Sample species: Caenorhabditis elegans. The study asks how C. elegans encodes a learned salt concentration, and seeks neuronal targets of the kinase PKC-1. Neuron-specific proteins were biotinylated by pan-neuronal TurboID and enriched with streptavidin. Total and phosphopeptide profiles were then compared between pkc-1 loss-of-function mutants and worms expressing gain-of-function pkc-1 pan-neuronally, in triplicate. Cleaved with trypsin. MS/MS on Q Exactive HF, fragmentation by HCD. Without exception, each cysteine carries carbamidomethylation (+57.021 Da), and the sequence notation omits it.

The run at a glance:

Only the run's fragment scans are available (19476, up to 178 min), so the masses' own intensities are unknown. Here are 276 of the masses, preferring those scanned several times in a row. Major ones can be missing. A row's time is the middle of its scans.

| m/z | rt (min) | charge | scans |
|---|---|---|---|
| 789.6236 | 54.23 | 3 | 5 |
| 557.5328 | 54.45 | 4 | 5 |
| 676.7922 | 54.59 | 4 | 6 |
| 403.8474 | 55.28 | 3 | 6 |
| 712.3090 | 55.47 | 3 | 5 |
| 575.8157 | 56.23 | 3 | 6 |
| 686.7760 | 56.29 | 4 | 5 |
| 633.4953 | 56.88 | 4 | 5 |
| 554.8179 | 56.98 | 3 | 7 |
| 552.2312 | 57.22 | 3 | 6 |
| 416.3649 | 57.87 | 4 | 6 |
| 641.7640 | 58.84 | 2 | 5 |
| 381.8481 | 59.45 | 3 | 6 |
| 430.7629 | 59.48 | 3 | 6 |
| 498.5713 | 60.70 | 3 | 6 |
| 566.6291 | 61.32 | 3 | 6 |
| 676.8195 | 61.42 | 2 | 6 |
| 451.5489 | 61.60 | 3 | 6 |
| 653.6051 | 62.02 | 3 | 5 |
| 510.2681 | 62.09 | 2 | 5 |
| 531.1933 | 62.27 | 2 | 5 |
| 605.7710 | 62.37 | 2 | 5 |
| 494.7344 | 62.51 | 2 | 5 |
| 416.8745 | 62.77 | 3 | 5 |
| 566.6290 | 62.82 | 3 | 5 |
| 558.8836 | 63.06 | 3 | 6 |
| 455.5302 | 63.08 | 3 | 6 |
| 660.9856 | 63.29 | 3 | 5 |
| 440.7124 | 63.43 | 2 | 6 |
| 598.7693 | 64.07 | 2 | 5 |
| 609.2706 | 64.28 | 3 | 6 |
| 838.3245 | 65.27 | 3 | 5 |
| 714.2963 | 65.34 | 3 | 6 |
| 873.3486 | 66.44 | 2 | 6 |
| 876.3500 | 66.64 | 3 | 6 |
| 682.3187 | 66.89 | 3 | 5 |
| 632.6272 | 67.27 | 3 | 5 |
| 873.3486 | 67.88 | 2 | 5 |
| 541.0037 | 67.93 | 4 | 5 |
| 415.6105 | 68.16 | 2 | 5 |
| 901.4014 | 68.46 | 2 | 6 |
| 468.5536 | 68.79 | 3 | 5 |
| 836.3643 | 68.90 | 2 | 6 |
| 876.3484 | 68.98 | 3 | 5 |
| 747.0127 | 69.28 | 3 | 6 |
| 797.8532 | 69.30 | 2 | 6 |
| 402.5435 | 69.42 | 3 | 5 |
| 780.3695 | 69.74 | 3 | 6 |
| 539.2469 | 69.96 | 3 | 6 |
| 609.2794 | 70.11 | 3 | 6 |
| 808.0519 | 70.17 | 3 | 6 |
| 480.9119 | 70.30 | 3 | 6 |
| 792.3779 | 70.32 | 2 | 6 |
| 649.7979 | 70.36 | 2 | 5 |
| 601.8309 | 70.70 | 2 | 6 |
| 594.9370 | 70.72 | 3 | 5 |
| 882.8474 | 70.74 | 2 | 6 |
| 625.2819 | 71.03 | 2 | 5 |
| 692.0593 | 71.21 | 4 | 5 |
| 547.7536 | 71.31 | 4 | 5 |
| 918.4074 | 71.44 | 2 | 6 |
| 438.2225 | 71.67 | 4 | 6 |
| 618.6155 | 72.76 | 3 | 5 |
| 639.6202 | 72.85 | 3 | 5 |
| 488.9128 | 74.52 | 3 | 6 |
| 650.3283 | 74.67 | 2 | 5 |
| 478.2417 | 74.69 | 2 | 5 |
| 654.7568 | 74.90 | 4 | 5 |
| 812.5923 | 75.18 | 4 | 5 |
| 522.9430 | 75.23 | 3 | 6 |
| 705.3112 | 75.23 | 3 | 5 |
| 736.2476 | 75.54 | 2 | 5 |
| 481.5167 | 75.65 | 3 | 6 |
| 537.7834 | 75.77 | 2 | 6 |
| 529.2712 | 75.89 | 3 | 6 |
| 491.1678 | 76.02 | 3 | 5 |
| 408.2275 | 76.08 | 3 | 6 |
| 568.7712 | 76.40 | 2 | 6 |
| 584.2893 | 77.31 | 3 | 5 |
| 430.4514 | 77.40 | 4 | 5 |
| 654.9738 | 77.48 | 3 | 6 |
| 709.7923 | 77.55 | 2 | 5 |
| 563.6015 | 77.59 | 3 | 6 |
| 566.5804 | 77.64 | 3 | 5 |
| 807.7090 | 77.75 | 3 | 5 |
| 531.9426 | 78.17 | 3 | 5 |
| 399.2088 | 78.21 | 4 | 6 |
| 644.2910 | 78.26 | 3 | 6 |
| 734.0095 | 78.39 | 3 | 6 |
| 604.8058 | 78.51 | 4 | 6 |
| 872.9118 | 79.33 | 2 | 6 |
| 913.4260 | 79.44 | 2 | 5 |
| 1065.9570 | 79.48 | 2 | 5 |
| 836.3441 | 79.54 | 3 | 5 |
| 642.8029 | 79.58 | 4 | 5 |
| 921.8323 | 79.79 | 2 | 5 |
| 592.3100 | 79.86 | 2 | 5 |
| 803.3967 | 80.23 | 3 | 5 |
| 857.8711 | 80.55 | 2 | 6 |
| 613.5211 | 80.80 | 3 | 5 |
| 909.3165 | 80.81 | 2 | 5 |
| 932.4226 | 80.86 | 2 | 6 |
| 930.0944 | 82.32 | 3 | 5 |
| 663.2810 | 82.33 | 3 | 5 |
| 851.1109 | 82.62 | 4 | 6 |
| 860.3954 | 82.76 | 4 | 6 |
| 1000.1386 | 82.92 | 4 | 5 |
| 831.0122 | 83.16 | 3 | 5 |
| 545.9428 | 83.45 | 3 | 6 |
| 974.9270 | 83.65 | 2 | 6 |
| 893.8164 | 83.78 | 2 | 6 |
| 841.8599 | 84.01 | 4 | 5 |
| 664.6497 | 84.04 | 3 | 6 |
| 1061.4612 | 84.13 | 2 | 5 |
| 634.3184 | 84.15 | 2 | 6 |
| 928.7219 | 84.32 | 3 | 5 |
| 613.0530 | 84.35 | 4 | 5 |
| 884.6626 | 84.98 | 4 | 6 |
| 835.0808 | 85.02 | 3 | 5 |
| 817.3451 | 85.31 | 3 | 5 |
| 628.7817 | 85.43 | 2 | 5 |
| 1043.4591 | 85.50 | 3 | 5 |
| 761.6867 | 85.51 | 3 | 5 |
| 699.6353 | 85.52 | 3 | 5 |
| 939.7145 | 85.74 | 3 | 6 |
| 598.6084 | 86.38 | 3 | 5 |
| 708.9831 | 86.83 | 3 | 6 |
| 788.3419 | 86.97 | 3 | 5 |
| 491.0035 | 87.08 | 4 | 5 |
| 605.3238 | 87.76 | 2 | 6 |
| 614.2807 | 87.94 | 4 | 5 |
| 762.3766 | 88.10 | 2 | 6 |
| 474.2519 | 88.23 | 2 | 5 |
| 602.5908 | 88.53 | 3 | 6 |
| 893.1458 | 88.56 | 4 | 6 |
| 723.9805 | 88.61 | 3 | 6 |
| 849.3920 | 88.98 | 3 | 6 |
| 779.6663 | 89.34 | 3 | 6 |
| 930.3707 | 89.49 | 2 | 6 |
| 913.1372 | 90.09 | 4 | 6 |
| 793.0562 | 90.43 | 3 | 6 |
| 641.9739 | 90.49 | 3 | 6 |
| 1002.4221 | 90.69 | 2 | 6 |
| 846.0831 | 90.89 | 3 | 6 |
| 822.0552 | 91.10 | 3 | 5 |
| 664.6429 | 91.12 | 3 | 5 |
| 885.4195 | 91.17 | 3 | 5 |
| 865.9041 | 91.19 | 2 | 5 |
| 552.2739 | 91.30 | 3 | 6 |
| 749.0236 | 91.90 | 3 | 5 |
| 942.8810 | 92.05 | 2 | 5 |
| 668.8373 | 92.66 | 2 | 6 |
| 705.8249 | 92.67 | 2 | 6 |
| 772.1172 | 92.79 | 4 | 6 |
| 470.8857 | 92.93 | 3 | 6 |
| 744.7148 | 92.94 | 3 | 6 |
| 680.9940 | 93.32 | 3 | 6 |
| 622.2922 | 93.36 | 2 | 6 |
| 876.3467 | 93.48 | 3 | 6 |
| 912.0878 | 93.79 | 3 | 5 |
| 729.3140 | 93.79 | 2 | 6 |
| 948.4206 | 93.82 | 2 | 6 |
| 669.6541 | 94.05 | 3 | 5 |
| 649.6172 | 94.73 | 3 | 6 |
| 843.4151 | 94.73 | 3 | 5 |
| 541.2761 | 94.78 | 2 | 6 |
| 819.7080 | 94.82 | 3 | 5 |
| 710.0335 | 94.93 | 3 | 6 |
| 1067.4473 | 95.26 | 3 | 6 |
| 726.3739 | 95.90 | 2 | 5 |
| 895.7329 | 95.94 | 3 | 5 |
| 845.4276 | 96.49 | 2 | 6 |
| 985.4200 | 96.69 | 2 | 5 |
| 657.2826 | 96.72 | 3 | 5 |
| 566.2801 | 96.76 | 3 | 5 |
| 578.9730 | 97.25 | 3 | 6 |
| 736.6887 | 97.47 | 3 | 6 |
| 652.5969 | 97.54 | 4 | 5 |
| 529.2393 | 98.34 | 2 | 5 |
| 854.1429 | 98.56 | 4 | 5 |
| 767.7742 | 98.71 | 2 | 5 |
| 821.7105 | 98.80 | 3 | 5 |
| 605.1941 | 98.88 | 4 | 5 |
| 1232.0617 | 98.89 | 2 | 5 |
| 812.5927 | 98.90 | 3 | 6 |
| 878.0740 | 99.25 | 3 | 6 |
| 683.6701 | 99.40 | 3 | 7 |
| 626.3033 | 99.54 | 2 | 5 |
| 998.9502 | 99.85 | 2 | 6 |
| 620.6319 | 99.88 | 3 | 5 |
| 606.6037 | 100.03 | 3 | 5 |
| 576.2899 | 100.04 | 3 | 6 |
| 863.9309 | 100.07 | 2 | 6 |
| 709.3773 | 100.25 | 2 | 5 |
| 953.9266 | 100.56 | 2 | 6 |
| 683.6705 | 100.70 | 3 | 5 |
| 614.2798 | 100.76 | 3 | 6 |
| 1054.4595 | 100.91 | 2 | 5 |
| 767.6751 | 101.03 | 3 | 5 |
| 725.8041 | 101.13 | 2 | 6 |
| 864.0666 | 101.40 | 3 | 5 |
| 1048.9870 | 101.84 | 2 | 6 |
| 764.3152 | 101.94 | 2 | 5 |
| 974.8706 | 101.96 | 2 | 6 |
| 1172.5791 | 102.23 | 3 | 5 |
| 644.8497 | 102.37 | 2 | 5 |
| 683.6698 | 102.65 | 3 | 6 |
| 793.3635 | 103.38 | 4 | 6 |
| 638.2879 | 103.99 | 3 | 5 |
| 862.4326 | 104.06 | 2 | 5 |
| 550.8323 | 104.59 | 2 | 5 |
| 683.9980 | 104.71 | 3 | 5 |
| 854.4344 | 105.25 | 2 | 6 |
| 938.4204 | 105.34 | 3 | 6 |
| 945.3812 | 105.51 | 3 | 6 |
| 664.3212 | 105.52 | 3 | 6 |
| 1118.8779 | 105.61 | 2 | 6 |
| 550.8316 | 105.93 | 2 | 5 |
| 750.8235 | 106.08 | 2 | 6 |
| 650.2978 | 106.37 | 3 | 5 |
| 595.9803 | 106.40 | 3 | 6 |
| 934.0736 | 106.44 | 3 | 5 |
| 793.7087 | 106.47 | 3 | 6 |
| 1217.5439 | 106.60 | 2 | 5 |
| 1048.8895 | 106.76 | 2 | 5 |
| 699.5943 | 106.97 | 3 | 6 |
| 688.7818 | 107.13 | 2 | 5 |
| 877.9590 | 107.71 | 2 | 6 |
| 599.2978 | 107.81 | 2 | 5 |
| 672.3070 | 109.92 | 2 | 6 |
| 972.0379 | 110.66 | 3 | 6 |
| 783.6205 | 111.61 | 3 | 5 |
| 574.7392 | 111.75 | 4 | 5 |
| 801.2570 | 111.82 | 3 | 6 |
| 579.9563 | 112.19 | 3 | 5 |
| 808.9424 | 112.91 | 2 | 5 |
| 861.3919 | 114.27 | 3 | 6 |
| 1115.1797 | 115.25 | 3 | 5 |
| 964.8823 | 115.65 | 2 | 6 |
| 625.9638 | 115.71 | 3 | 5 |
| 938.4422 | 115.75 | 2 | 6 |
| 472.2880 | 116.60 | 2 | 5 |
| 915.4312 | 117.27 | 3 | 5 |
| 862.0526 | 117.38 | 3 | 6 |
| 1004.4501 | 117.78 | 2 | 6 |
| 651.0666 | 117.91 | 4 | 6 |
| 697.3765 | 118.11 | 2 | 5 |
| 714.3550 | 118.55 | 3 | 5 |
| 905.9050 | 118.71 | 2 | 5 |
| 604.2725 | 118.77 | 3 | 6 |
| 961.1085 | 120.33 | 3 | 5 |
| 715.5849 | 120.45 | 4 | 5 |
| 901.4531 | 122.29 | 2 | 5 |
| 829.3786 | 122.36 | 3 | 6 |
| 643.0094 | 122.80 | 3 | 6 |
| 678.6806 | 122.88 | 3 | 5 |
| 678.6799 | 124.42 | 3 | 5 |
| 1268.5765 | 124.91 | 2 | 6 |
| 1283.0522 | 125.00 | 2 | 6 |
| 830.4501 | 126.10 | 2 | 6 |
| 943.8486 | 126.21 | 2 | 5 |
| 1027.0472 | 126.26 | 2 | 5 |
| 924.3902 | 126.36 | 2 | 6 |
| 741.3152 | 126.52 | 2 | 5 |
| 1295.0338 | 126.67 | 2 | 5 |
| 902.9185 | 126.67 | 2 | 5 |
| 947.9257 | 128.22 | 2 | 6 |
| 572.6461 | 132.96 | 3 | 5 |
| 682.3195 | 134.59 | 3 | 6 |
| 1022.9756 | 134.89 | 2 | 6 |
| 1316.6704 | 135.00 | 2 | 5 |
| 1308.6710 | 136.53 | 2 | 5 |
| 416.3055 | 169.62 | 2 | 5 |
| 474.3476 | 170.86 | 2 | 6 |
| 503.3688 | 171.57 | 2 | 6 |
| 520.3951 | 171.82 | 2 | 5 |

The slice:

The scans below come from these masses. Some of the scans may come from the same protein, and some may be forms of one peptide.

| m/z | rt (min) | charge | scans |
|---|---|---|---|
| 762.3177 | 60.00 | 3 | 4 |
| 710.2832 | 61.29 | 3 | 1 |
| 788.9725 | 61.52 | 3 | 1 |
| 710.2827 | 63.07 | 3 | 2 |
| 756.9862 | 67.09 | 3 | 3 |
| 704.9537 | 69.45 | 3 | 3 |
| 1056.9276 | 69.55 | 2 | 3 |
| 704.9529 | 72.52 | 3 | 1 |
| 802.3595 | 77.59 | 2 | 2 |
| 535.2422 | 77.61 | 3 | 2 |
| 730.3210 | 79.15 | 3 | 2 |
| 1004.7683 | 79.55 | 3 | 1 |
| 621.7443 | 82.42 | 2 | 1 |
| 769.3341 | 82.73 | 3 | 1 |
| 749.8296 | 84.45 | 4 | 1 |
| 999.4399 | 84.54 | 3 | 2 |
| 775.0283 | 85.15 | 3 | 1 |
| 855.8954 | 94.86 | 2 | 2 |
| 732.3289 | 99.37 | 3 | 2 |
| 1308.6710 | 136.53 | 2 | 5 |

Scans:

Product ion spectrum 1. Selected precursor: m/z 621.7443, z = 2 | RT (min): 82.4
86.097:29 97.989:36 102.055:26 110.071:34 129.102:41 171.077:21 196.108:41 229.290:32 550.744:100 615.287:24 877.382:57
Putative IDs: {"TS[+79.9663]PDFYYNR": "80%", "T[+79.9663]SPDFYYNR": "10%"}
Positional isomers that this scan does not fully resolve.
Ion assignments under the best match: b2-H3PO4 at 171.077, y4 at 615.287, y6 at 877.382

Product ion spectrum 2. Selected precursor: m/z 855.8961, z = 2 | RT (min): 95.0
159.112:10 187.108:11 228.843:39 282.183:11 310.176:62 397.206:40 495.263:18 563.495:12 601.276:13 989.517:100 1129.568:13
Putative IDs: {"[-17.0265]-QVVSSS[+79.9663]APTSSIDIEK": "80%", "[-17.0265]-QVVSS[+79.9663]SAPTSSIDIEK": "5%", "other": "15%"}
Positional isomers that this scan does not fully resolve.
Ion assignments under the best match: int. VS-CO at 159.112, int. VS at 187.108, a3 at 282.183, b3 at 310.176, b4 at 397.206, y9^2 at 495.263, y9 at 989.517, y11-H3PO4 at 1129.568

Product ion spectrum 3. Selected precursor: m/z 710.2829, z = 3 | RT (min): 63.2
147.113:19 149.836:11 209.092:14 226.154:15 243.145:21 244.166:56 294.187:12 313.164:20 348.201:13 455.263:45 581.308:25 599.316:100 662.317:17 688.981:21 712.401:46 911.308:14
Putative IDs: {"NKS[+79.9663]ENEEDDM[+15.9949]ELGSPNPK": "90%"}
Ion assignments: y1 at 147.113, y2-H2O at 226.154, b2 at 243.145, y2 at 244.166, y4 at 455.263, y6-H2O at 581.308, y6 at 599.316, y7 at 712.401, b7 at 911.308

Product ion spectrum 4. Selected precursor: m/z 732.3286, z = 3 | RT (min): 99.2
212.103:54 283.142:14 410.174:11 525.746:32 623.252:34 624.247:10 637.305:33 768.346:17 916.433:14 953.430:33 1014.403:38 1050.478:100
Putative IDs: {"AGSGHSGS[+79.9663]PITIPNAMSNNFR": "70%", "AGSGHS[+79.9663]GSPITIPNAMSNNFR": "15%", "other": "15%"}
Positional isomers that this scan does not fully resolve.
Ion assignments under the best match: int. PN at 212.103, int. PNA at 283.142, b5 at 410.174, y9^2 at 525.746, b8-H3PO4 at 623.252, y5 at 637.305, y6 at 768.346, y8 at 953.430, b11-H2O at 1014.403, y9 at 1050.478

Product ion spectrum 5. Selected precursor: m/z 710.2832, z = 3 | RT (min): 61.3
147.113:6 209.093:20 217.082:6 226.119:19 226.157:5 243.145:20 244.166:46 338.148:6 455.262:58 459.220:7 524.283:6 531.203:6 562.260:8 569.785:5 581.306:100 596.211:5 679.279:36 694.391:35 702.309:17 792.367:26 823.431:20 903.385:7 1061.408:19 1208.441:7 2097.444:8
Same precursor as scan 3, but 2 min earlier. A modification may sit on another residue here, which would move the fragments between the two sites. Shared peaks include scan 3's b2, y1, y2 and y4.
Putative IDs: {"NKSENEEDDM[+15.9949]ELGS[+79.9663]PNPK": "99%"}
Ion assignments: y1 at 147.113, int. SE at 217.082, b2-NH3 at 226.119, y2-H2O at 226.157, b2 at 243.145, y2 at 244.166, y4 at 455.262, b4 at 459.220, y5-H3PO4 at 524.283, b9^2 at 531.203, y6-H3PO4 at 581.306, b10-NH3^2 at 596.211, y6 at 679.279, y7-H3PO4 at 694.391, b6 at 702.309, y7 at 792.367, y8-H3PO4 at 823.431, b9 at 1061.408, b10 at 1208.441

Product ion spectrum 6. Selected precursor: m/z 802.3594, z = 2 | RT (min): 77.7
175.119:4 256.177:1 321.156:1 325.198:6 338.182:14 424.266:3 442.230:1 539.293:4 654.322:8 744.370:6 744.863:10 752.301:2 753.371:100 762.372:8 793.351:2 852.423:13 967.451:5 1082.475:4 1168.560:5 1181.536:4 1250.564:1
Putative IDs: {"RVS[+79.9663]VDDGAGSIEYR": "99%"}
Ion assignments: y1 at 175.119, b2 at 256.177, y2-NH3 at 321.156, b3-H3PO4 at 325.198, y2 at 338.182, b4-H3PO4 at 424.266, b5-H3PO4 at 539.293, b6-H3PO4 at 654.322, b6 at 752.301, prec-H3PO4^2 at 753.371, prec-H2O^2 at 793.351, y8 at 852.423, y9 at 967.451, y10 at 1082.475, b12-H3PO4 at 1168.560, y11 at 1181.536, y12-H3PO4 at 1250.564

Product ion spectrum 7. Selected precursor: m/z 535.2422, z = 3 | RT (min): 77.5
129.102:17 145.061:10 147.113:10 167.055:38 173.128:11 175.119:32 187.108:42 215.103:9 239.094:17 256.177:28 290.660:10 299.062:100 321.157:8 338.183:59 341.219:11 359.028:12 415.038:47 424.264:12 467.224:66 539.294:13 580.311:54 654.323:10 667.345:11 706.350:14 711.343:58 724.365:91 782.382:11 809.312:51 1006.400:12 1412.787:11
Same neutral mass as scan 6, in a different charge state and at about the same time. Shared peaks include that scan's b2, y1 and y2.
Putative IDs: {"RVS[+79.9663]VDDGAGSIEYR": "99%"}
Ion assignments: int. GS at 145.061, y1 at 175.119, int. VD-CO at 187.108, int. VD at 215.103, b2 at 256.177, y4^2 at 290.660, y2-NH3 at 321.157, y2 at 338.183, b4-H3PO4 at 424.264, y3 at 467.224, b5-H3PO4 at 539.294, y4 at 580.311, b6-H3PO4 at 654.323, y5 at 667.345, y6-H2O at 706.350, b7-H3PO4 at 711.343, y6 at 724.365, b8-H3PO4 at 782.382, b7 at 809.312, b10-H2O at 1006.400

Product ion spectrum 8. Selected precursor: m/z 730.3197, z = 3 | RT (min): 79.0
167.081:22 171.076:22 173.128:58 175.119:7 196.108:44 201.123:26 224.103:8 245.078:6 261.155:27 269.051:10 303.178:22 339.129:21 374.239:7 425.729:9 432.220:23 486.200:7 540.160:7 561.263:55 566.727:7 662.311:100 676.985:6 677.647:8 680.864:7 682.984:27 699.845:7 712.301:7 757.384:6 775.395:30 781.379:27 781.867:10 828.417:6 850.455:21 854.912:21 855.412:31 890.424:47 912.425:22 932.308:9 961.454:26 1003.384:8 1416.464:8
Putative IDs: {"TS[+79.9663]PDFYYNRDPQNHLNK": "85%", "T[+79.9663]SPDFYYNRDPQNHLNK": "15%"}
Positional isomers that this scan does not fully resolve.
Ion assignments under the best match: b2-H3PO4 at 171.076, y2 at 261.155, b2 at 269.051, y3 at 374.239, y7^2 at 425.729, y11^2 at 699.845, y12^2 at 781.379, y7 at 850.455, y13^2 at 854.912, y13^2+i at 855.412, y14^2 at 912.425

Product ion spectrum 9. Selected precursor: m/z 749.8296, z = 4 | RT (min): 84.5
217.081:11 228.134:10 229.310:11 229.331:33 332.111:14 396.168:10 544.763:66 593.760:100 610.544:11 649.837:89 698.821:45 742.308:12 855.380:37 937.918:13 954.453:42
Putative IDs: {"TDTTDHALVADTDDEPIPSGRGS[+79.9663]TASMR": "20%", "TDTTDHALVADTDDEPIPSGRGSTAS[+79.9663]MR": "15%", "TDTTDHALVADTDDEPIPSGRGST[+79.9663]ASMR": "15%", "TDTTDHALVADTDDEPIPS[+79.9663]GRGSTASMR": "10%", "other": "40%"}
Positional isomers that this scan does not fully resolve.
Ion assignments under the best match: b2 at 217.081, int. DTD at 332.111, y11^3 at 396.168, y11-H3PO4^2 at 544.763, y11^2 at 593.760, y13-H3PO4^2 at 649.837, y13^2 at 698.821, b7 at 742.308, b8 at 855.380, b9 at 954.453

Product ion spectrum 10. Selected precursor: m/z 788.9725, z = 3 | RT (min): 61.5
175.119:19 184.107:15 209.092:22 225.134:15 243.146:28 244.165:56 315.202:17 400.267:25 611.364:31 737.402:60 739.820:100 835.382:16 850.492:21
Putative IDs: {"NKS[+79.9663]ENEEDDM[+15.9949]ELGS[+79.9663]PNPKR": "90%"}
Ion assignments: y1 at 175.119, b2-H2O at 225.134, b2 at 243.146, y3 at 400.267, y5 at 611.364, y7-H3PO4 at 737.402, y7 at 835.382, y8-H3PO4 at 850.492

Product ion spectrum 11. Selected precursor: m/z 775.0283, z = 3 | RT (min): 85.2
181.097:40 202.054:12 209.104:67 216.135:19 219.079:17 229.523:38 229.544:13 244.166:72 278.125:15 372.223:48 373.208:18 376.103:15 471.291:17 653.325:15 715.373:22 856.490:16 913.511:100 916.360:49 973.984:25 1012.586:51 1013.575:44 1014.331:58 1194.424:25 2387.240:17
Putative IDs: {"SKT[+79.9663]DDEEEPTVVGNGTIVGAPK": "80%", "S[+79.9663]KTDDEEEPTVVGNGTIVGAPK": "10%"}
Positional isomers that this scan does not fully resolve.
Ion assignments under the best match: b2 at 216.135, y2 at 244.166, y4 at 372.223, y5 at 471.291, y9 at 856.490, y10 at 913.511, b8-H3PO4 at 916.360, y11 at 1012.586, b8 at 1014.331, b10-H2O at 1194.424

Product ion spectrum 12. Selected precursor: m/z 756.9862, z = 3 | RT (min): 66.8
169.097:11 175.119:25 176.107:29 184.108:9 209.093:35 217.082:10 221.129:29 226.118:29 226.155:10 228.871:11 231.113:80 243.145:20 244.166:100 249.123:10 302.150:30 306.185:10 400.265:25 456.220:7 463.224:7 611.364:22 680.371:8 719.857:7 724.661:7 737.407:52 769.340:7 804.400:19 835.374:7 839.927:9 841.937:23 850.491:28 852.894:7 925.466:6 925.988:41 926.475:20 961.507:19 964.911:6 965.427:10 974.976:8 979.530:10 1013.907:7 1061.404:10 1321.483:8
Against scan 10, the neutral mass is about 95.96 Da lighter. Shared peaks include scan 10's b2, y1, y3, y5 and y7.
Putative IDs: {"NKSENEEDDMELGS[+79.9663]PNPKR": "99%"}
Ion assignments: y1 at 175.119, b2-NH3 at 226.118, b2 at 243.145, y5^2 at 306.185, y3 at 400.265, y5 at 611.364, y7-H3PO4 at 737.407, y7 at 835.374, y8-H3PO4 at 850.491, y17-H3PO4^2 at 964.911, y9-H3PO4 at 979.530, y17^2 at 1013.907, b9 at 1061.404, b11 at 1321.483

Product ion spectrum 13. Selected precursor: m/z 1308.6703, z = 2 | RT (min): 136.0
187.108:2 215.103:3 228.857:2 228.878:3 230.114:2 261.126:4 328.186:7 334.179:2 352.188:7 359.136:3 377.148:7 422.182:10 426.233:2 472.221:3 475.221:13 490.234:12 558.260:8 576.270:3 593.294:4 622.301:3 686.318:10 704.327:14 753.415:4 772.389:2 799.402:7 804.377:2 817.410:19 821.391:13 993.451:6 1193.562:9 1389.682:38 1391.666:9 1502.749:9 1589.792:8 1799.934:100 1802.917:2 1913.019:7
Putative IDs: no reliable match

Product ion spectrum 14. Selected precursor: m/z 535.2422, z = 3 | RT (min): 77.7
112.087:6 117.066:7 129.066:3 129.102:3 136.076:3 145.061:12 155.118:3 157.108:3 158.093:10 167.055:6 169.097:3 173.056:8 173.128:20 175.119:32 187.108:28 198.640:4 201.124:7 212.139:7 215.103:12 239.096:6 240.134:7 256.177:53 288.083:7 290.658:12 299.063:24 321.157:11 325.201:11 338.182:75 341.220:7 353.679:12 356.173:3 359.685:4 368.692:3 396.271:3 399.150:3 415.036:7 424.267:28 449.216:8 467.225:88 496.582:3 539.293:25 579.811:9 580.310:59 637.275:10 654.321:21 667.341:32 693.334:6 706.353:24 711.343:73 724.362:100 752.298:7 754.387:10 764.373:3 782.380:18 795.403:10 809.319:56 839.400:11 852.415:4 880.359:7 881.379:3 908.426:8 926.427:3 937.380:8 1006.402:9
Same precursor as scan 7 and at about the same time. Recurring here: scan 7's b7, y1, y2, y3, y4, y4^2, y5 and y6.
Putative IDs: {"RVS[+79.9663]VDDGAGSIEYR": "99%"}
Ion assignments: imm R-NH3 at 112.087, int. GS-CO at 117.066, int. GA at 129.066, imm Y at 136.076, int. GS at 145.061, y1-H2O at 157.108, y1-NH3 at 158.093, int. DG at 173.056, int. SI-CO at 173.128, y1 at 175.119, int. VD-CO at 187.108, int. SI at 201.124, int. VD at 215.103, b2 at 256.177, int. DDG at 288.083, y4^2 at 290.658, y2-NH3 at 321.157, b3-H3PO4 at 325.201, y2 at 338.182, y6-H2O^2 at 353.679, b7-H3PO4^2 at 356.173, b4-H3PO4 at 424.267, y3-H2O at 449.216, y3 at 467.225, b5-H3PO4 at 539.293, y4 at 580.310, b5 at 637.275, b6-H3PO4 at 654.321, y5 at 667.341, y6-H2O at 706.353, b7-H3PO4 at 711.343, y6 at 724.362, b6 at 752.298, b8-H3PO4 at 782.380, y7 at 795.403, b7 at 809.319, b9-H3PO4 at 839.400, y8 at 852.415, b8 at 880.359, b10-H3PO4 at 926.427, b9 at 937.380, b10-H2O at 1006.402

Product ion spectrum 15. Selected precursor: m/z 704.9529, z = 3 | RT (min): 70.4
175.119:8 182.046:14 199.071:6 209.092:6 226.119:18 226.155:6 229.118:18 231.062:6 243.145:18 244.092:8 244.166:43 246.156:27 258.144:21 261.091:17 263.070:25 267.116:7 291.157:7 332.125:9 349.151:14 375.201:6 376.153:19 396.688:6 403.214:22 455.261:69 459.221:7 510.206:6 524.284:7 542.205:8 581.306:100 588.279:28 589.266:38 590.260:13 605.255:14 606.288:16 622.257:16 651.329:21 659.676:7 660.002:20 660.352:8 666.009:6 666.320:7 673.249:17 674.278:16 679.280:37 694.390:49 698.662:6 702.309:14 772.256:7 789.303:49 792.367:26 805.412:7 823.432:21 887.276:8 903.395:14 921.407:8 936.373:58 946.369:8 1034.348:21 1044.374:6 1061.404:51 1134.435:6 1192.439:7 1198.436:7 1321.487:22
Relative to scan 3, the neutral mass is about 15.99 Da lighter. Recurring here: that scan's b2, y2 and y4.
Putative IDs: {"NKSENEEDDMELGS[+79.9663]PNPK": "99%"}
Ion assignments: b2-NH3 at 226.119, y2-H2O at 226.155, int. DD at 231.062, b2 at 243.145, int. EN at 244.092, y2 at 244.166, int. ME at 261.091, y6-H3PO4^2 at 291.157, y7^2 at 396.688, y4 at 455.261, b4 at 459.221, y5-H3PO4 at 524.284, y6-H3PO4 at 581.306, y5 at 622.257, y6 at 679.280, y7-H3PO4 at 694.390, b6 at 702.309, y7 at 792.367, y8-H3PO4 at 823.432, y8-H2O at 903.395, y8 at 921.407, b8 at 946.369, b9-NH3 at 1044.374, b9 at 1061.404, b10 at 1192.439, b11 at 1321.487

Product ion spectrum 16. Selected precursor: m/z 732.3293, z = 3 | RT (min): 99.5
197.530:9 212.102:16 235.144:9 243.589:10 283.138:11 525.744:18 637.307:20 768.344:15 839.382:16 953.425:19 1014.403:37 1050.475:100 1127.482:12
Putative IDs: {"AGSGHSGS[+79.9663]PITIPNAMSNNFR": "65%", "AGSGHS[+79.9663]GSPITIPNAMSNNFR": "15%", "AGS[+79.9663]GHSGSPITIPNAMSNNFR": "10%"}
Positional isomers that this scan does not fully resolve.
Ion assignments under the best match: int. PN at 212.102, int. PNA at 283.138, y9^2 at 525.744, y5 at 637.307, y6 at 768.344, y7 at 839.382, y8 at 953.425, b11-H2O at 1014.403, y9 at 1050.475, b12-H2O at 1127.482

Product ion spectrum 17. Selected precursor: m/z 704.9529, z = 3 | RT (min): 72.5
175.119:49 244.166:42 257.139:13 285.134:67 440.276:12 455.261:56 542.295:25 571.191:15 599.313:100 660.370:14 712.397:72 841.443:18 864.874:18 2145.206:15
Against scan 3, the neutral mass is about 15.99 Da lighter. Recurring here: that scan's y2, y4, y6 and y7.
Putative IDs: {"NKS[+79.9663]ENEEDDMELGSPNPK": "90%"}
Ion assignments: y2 at 244.166, y4 at 455.261, y5 at 542.295, b9^2 at 571.191, y6 at 599.313, y7 at 712.397, y8 at 841.443

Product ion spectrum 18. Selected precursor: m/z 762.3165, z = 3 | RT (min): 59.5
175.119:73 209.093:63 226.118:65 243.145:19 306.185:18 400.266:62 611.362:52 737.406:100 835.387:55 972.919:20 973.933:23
Relative to scan 10, this peptide measures about 79.97 Da lighter. Shared peaks include that scan's b2, y1, y3, y5 and y7.
Putative IDs: {"NKSENEEDDM[+15.9949]ELGS[+79.9663]PNPKR": "90%"}
Ion assignments: y1 at 175.119, b2-NH3 at 226.118, b2 at 243.145, y5^2 at 306.185, y3 at 400.266, y5 at 611.362, y7-H3PO4 at 737.406, y7 at 835.387, y17-H3PO4^2 at 972.919

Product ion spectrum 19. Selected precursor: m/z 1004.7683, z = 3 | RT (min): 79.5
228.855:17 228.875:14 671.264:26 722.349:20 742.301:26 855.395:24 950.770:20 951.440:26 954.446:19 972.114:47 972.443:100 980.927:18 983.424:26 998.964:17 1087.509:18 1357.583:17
Putative IDs: {"TDTTDHALVADTDDEPIPSGRGSTAS[+79.9663]M[+15.9949]R": "15%", "TDTTDHALVADTDDEPIPSGRGS[+79.9663]TASM[+15.9949]R": "15%", "TDTTDHALVADTDDEPIPS[+79.9663]GRGSTASM[+15.9949]R": "15%", "TDTTDHALVADTDDEPIPSGRGST[+79.9663]ASM[+15.9949]R": "10%", "other": "45%"}
Positional isomers that this scan does not fully resolve.
Ion assignments under the best match: b6 at 671.264, y14-H3PO4^2 at 722.349, b7 at 742.301, b8 at 855.395, b9 at 954.446, prec-H3PO4^3 at 972.114, prec-H3PO4^3+i at 972.443, y19-H3PO4^2 at 980.927

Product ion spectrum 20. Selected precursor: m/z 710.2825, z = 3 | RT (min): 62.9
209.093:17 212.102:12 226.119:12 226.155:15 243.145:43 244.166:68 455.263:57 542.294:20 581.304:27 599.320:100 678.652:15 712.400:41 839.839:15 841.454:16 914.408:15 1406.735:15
The same precursor as scan 3 and at about the same time. Recurring here: that scan's b2, y2, y4, y6 and y7.
Putative IDs: {"NKS[+79.9663]ENEEDDM[+15.9949]ELGSPNPK": "90%"}
Ion assignments: int. PN at 212.102, b2-NH3 at 226.119, y2-H2O at 226.155, b2 at 243.145, y2 at 244.166, y4 at 455.263, y5 at 542.294, y6-H2O at 581.304, y6 at 599.320, y7 at 712.400

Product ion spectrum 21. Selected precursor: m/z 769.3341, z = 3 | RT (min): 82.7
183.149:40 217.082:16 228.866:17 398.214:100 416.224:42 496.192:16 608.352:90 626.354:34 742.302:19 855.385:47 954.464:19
Putative IDs: {"TDTTDHALVADTDDEPIPS[+79.9663]GR": "90%"}
Ion assignments: b2 at 217.082, y4-H3PO4 at 398.214, y4 at 496.192, y6-H3PO4 at 608.352, b7 at 742.302, b8 at 855.385

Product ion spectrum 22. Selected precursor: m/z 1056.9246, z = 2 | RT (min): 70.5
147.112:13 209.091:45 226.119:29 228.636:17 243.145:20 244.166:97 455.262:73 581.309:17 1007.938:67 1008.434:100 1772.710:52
Same neutral mass as scan 15, in a different charge state and at about the same time. Shared peaks include scan 15's b2, y2 and y4.
Putative IDs: {"NKSENEEDDMELGS[+79.9663]PNPK": "85%", "other": "15%"}
Ion assignments: y1 at 147.112, b2-NH3 at 226.119, b2 at 243.145, y2 at 244.166, y4 at 455.262, y6-H3PO4 at 581.309, prec-H3PO4^2 at 1007.938, prec-H3PO4^2+i at 1008.434, y16-H3PO4 at 1772.710

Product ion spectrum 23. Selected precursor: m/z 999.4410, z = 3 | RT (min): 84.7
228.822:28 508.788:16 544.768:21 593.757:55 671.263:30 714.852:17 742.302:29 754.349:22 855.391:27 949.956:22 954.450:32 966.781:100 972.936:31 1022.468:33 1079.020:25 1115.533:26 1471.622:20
Putative IDs: {"TDTTDHALVADTDDEPIPS[+79.9663]GRGSTASMR": "20%", "TDTTDHALVADTDDEPIPSGRGSTAS[+79.9663]MR": "15%", "TDTTDHALVADTDDEPIPSGRGS[+79.9663]TASMR": "15%", "TDTTDHALVADTDDEPIPSGRGST[+79.9663]ASMR": "10%", "other": "40%"}
Positional isomers that this scan does not fully resolve.
Ion assignments under the best match: y11-H3PO4^2 at 544.768, y11^2 at 593.757, b6 at 671.263, b7 at 742.302, y14-H2O^2 at 754.349, b8 at 855.391, b9 at 954.450, prec-H3PO4^3 at 966.781, y19-H3PO4^2 at 972.936, y20-H3PO4^2 at 1022.468, y21-H3PO4^2 at 1079.020, b14 at 1471.622

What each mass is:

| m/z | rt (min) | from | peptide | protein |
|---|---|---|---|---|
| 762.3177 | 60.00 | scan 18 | NKSENEEDDM[+15.9949]ELGS[+79.9663]PNPKR | Ubiquitin carboxyl-terminal hydrolase 47 (Q22240) |
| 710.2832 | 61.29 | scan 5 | NKSENEEDDM[+15.9949]ELGS[+79.9663]PNPK | Ubiquitin carboxyl-terminal hydrolase 47 (Q22240) |
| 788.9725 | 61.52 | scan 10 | NKS[+79.9663]ENEEDDM[+15.9949]ELGS[+79.9663]PNPKR | Ubiquitin carboxyl-terminal hydrolase 47 (Q22240) |
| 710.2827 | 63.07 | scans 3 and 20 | NKS[+79.9663]ENEEDDM[+15.9949]ELGSPNPK | Ubiquitin carboxyl-terminal hydrolase 47 (Q22240) |
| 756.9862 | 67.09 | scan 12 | NKSENEEDDMELGS[+79.9663]PNPKR | Ubiquitin carboxyl-terminal hydrolase 47 (Q22240) |
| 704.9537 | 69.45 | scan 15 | NKSENEEDDMELGS[+79.9663]PNPK | Ubiquitin carboxyl-terminal hydrolase 47 (Q22240) |
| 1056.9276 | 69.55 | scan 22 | NKSENEEDDMELGS[+79.9663]PNPK | Ubiquitin carboxyl-terminal hydrolase 47 (Q22240) |
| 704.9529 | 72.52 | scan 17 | NKS[+79.9663]ENEEDDMELGSPNPK | Ubiquitin carboxyl-terminal hydrolase 47 (Q22240) |
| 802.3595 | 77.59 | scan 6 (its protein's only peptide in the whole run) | RVS[+79.9663]VDDGAGSIEYR | fib-1 (rests on one peptide) |
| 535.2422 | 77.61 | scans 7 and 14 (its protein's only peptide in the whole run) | RVS[+79.9663]VDDGAGSIEYR | fib-1 (rests on one peptide) |
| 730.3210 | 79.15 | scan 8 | TS[+79.9663]PDFYYNRDPQNHLNK (site uncertain) | Ubiquitin carboxyl-terminal hydrolase 47 (Q22240) |
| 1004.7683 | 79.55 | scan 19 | TDTTDHALVADTDDEPIPSGRGSTAS[+79.9663]M[+15.9949]R (only a guess) | Ubiquitin carboxyl-terminal hydrolase 47 (Q22240), if the peptide is right |
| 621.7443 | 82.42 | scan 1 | TS[+79.9663]PDFYYNR (site uncertain) | Ubiquitin carboxyl-terminal hydrolase 47 (Q22240) |
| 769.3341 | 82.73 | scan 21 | TDTTDHALVADTDDEPIPS[+79.9663]GR | Ubiquitin carboxyl-terminal hydrolase 47 (Q22240) |
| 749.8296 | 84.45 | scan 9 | TDTTDHALVADTDDEPIPSGRGS[+79.9663]TASMR (only a guess) | Ubiquitin carboxyl-terminal hydrolase 47 (Q22240), if the peptide is right |
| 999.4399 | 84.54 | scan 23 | TDTTDHALVADTDDEPIPS[+79.9663]GRGSTASMR (only a guess) | Ubiquitin carboxyl-terminal hydrolase 47 (Q22240), if the peptide is right |
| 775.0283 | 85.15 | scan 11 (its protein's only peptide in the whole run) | SKT[+79.9663]DDEEEPTVVGNGTIVGAPK (site uncertain) | uba-1 (rests on one peptide) |
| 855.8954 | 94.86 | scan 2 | [-17.0265]-QVVSSS[+79.9663]APTSSIDIEK (site uncertain) | hlh-30 |
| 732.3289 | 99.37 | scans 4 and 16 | AGSGHSGS[+79.9663]PITIPNAMSNNFR (site uncertain) | hlh-30 |
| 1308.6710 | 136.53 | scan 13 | unlabelled | - |

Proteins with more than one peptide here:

- Scans 1, 3, 5, 8, 10, 12, 15, 17, 18, 20, 21 and 22: 5 peptides of Ubiquitin carboxyl-terminal hydrolase 47 (CELE_T05H10.1, Q22240). These scans cover residues 346-364, 843-863 and 923-939 of its 1326 residues. Scans 9, 19 and 23 may belong here too.
- Scans 2, 4 and 16: 2 peptides of Helix-loop-helix protein 30 (hlh-30, H2KZZ2). These scans cover residues 201-237 of its 524 residues.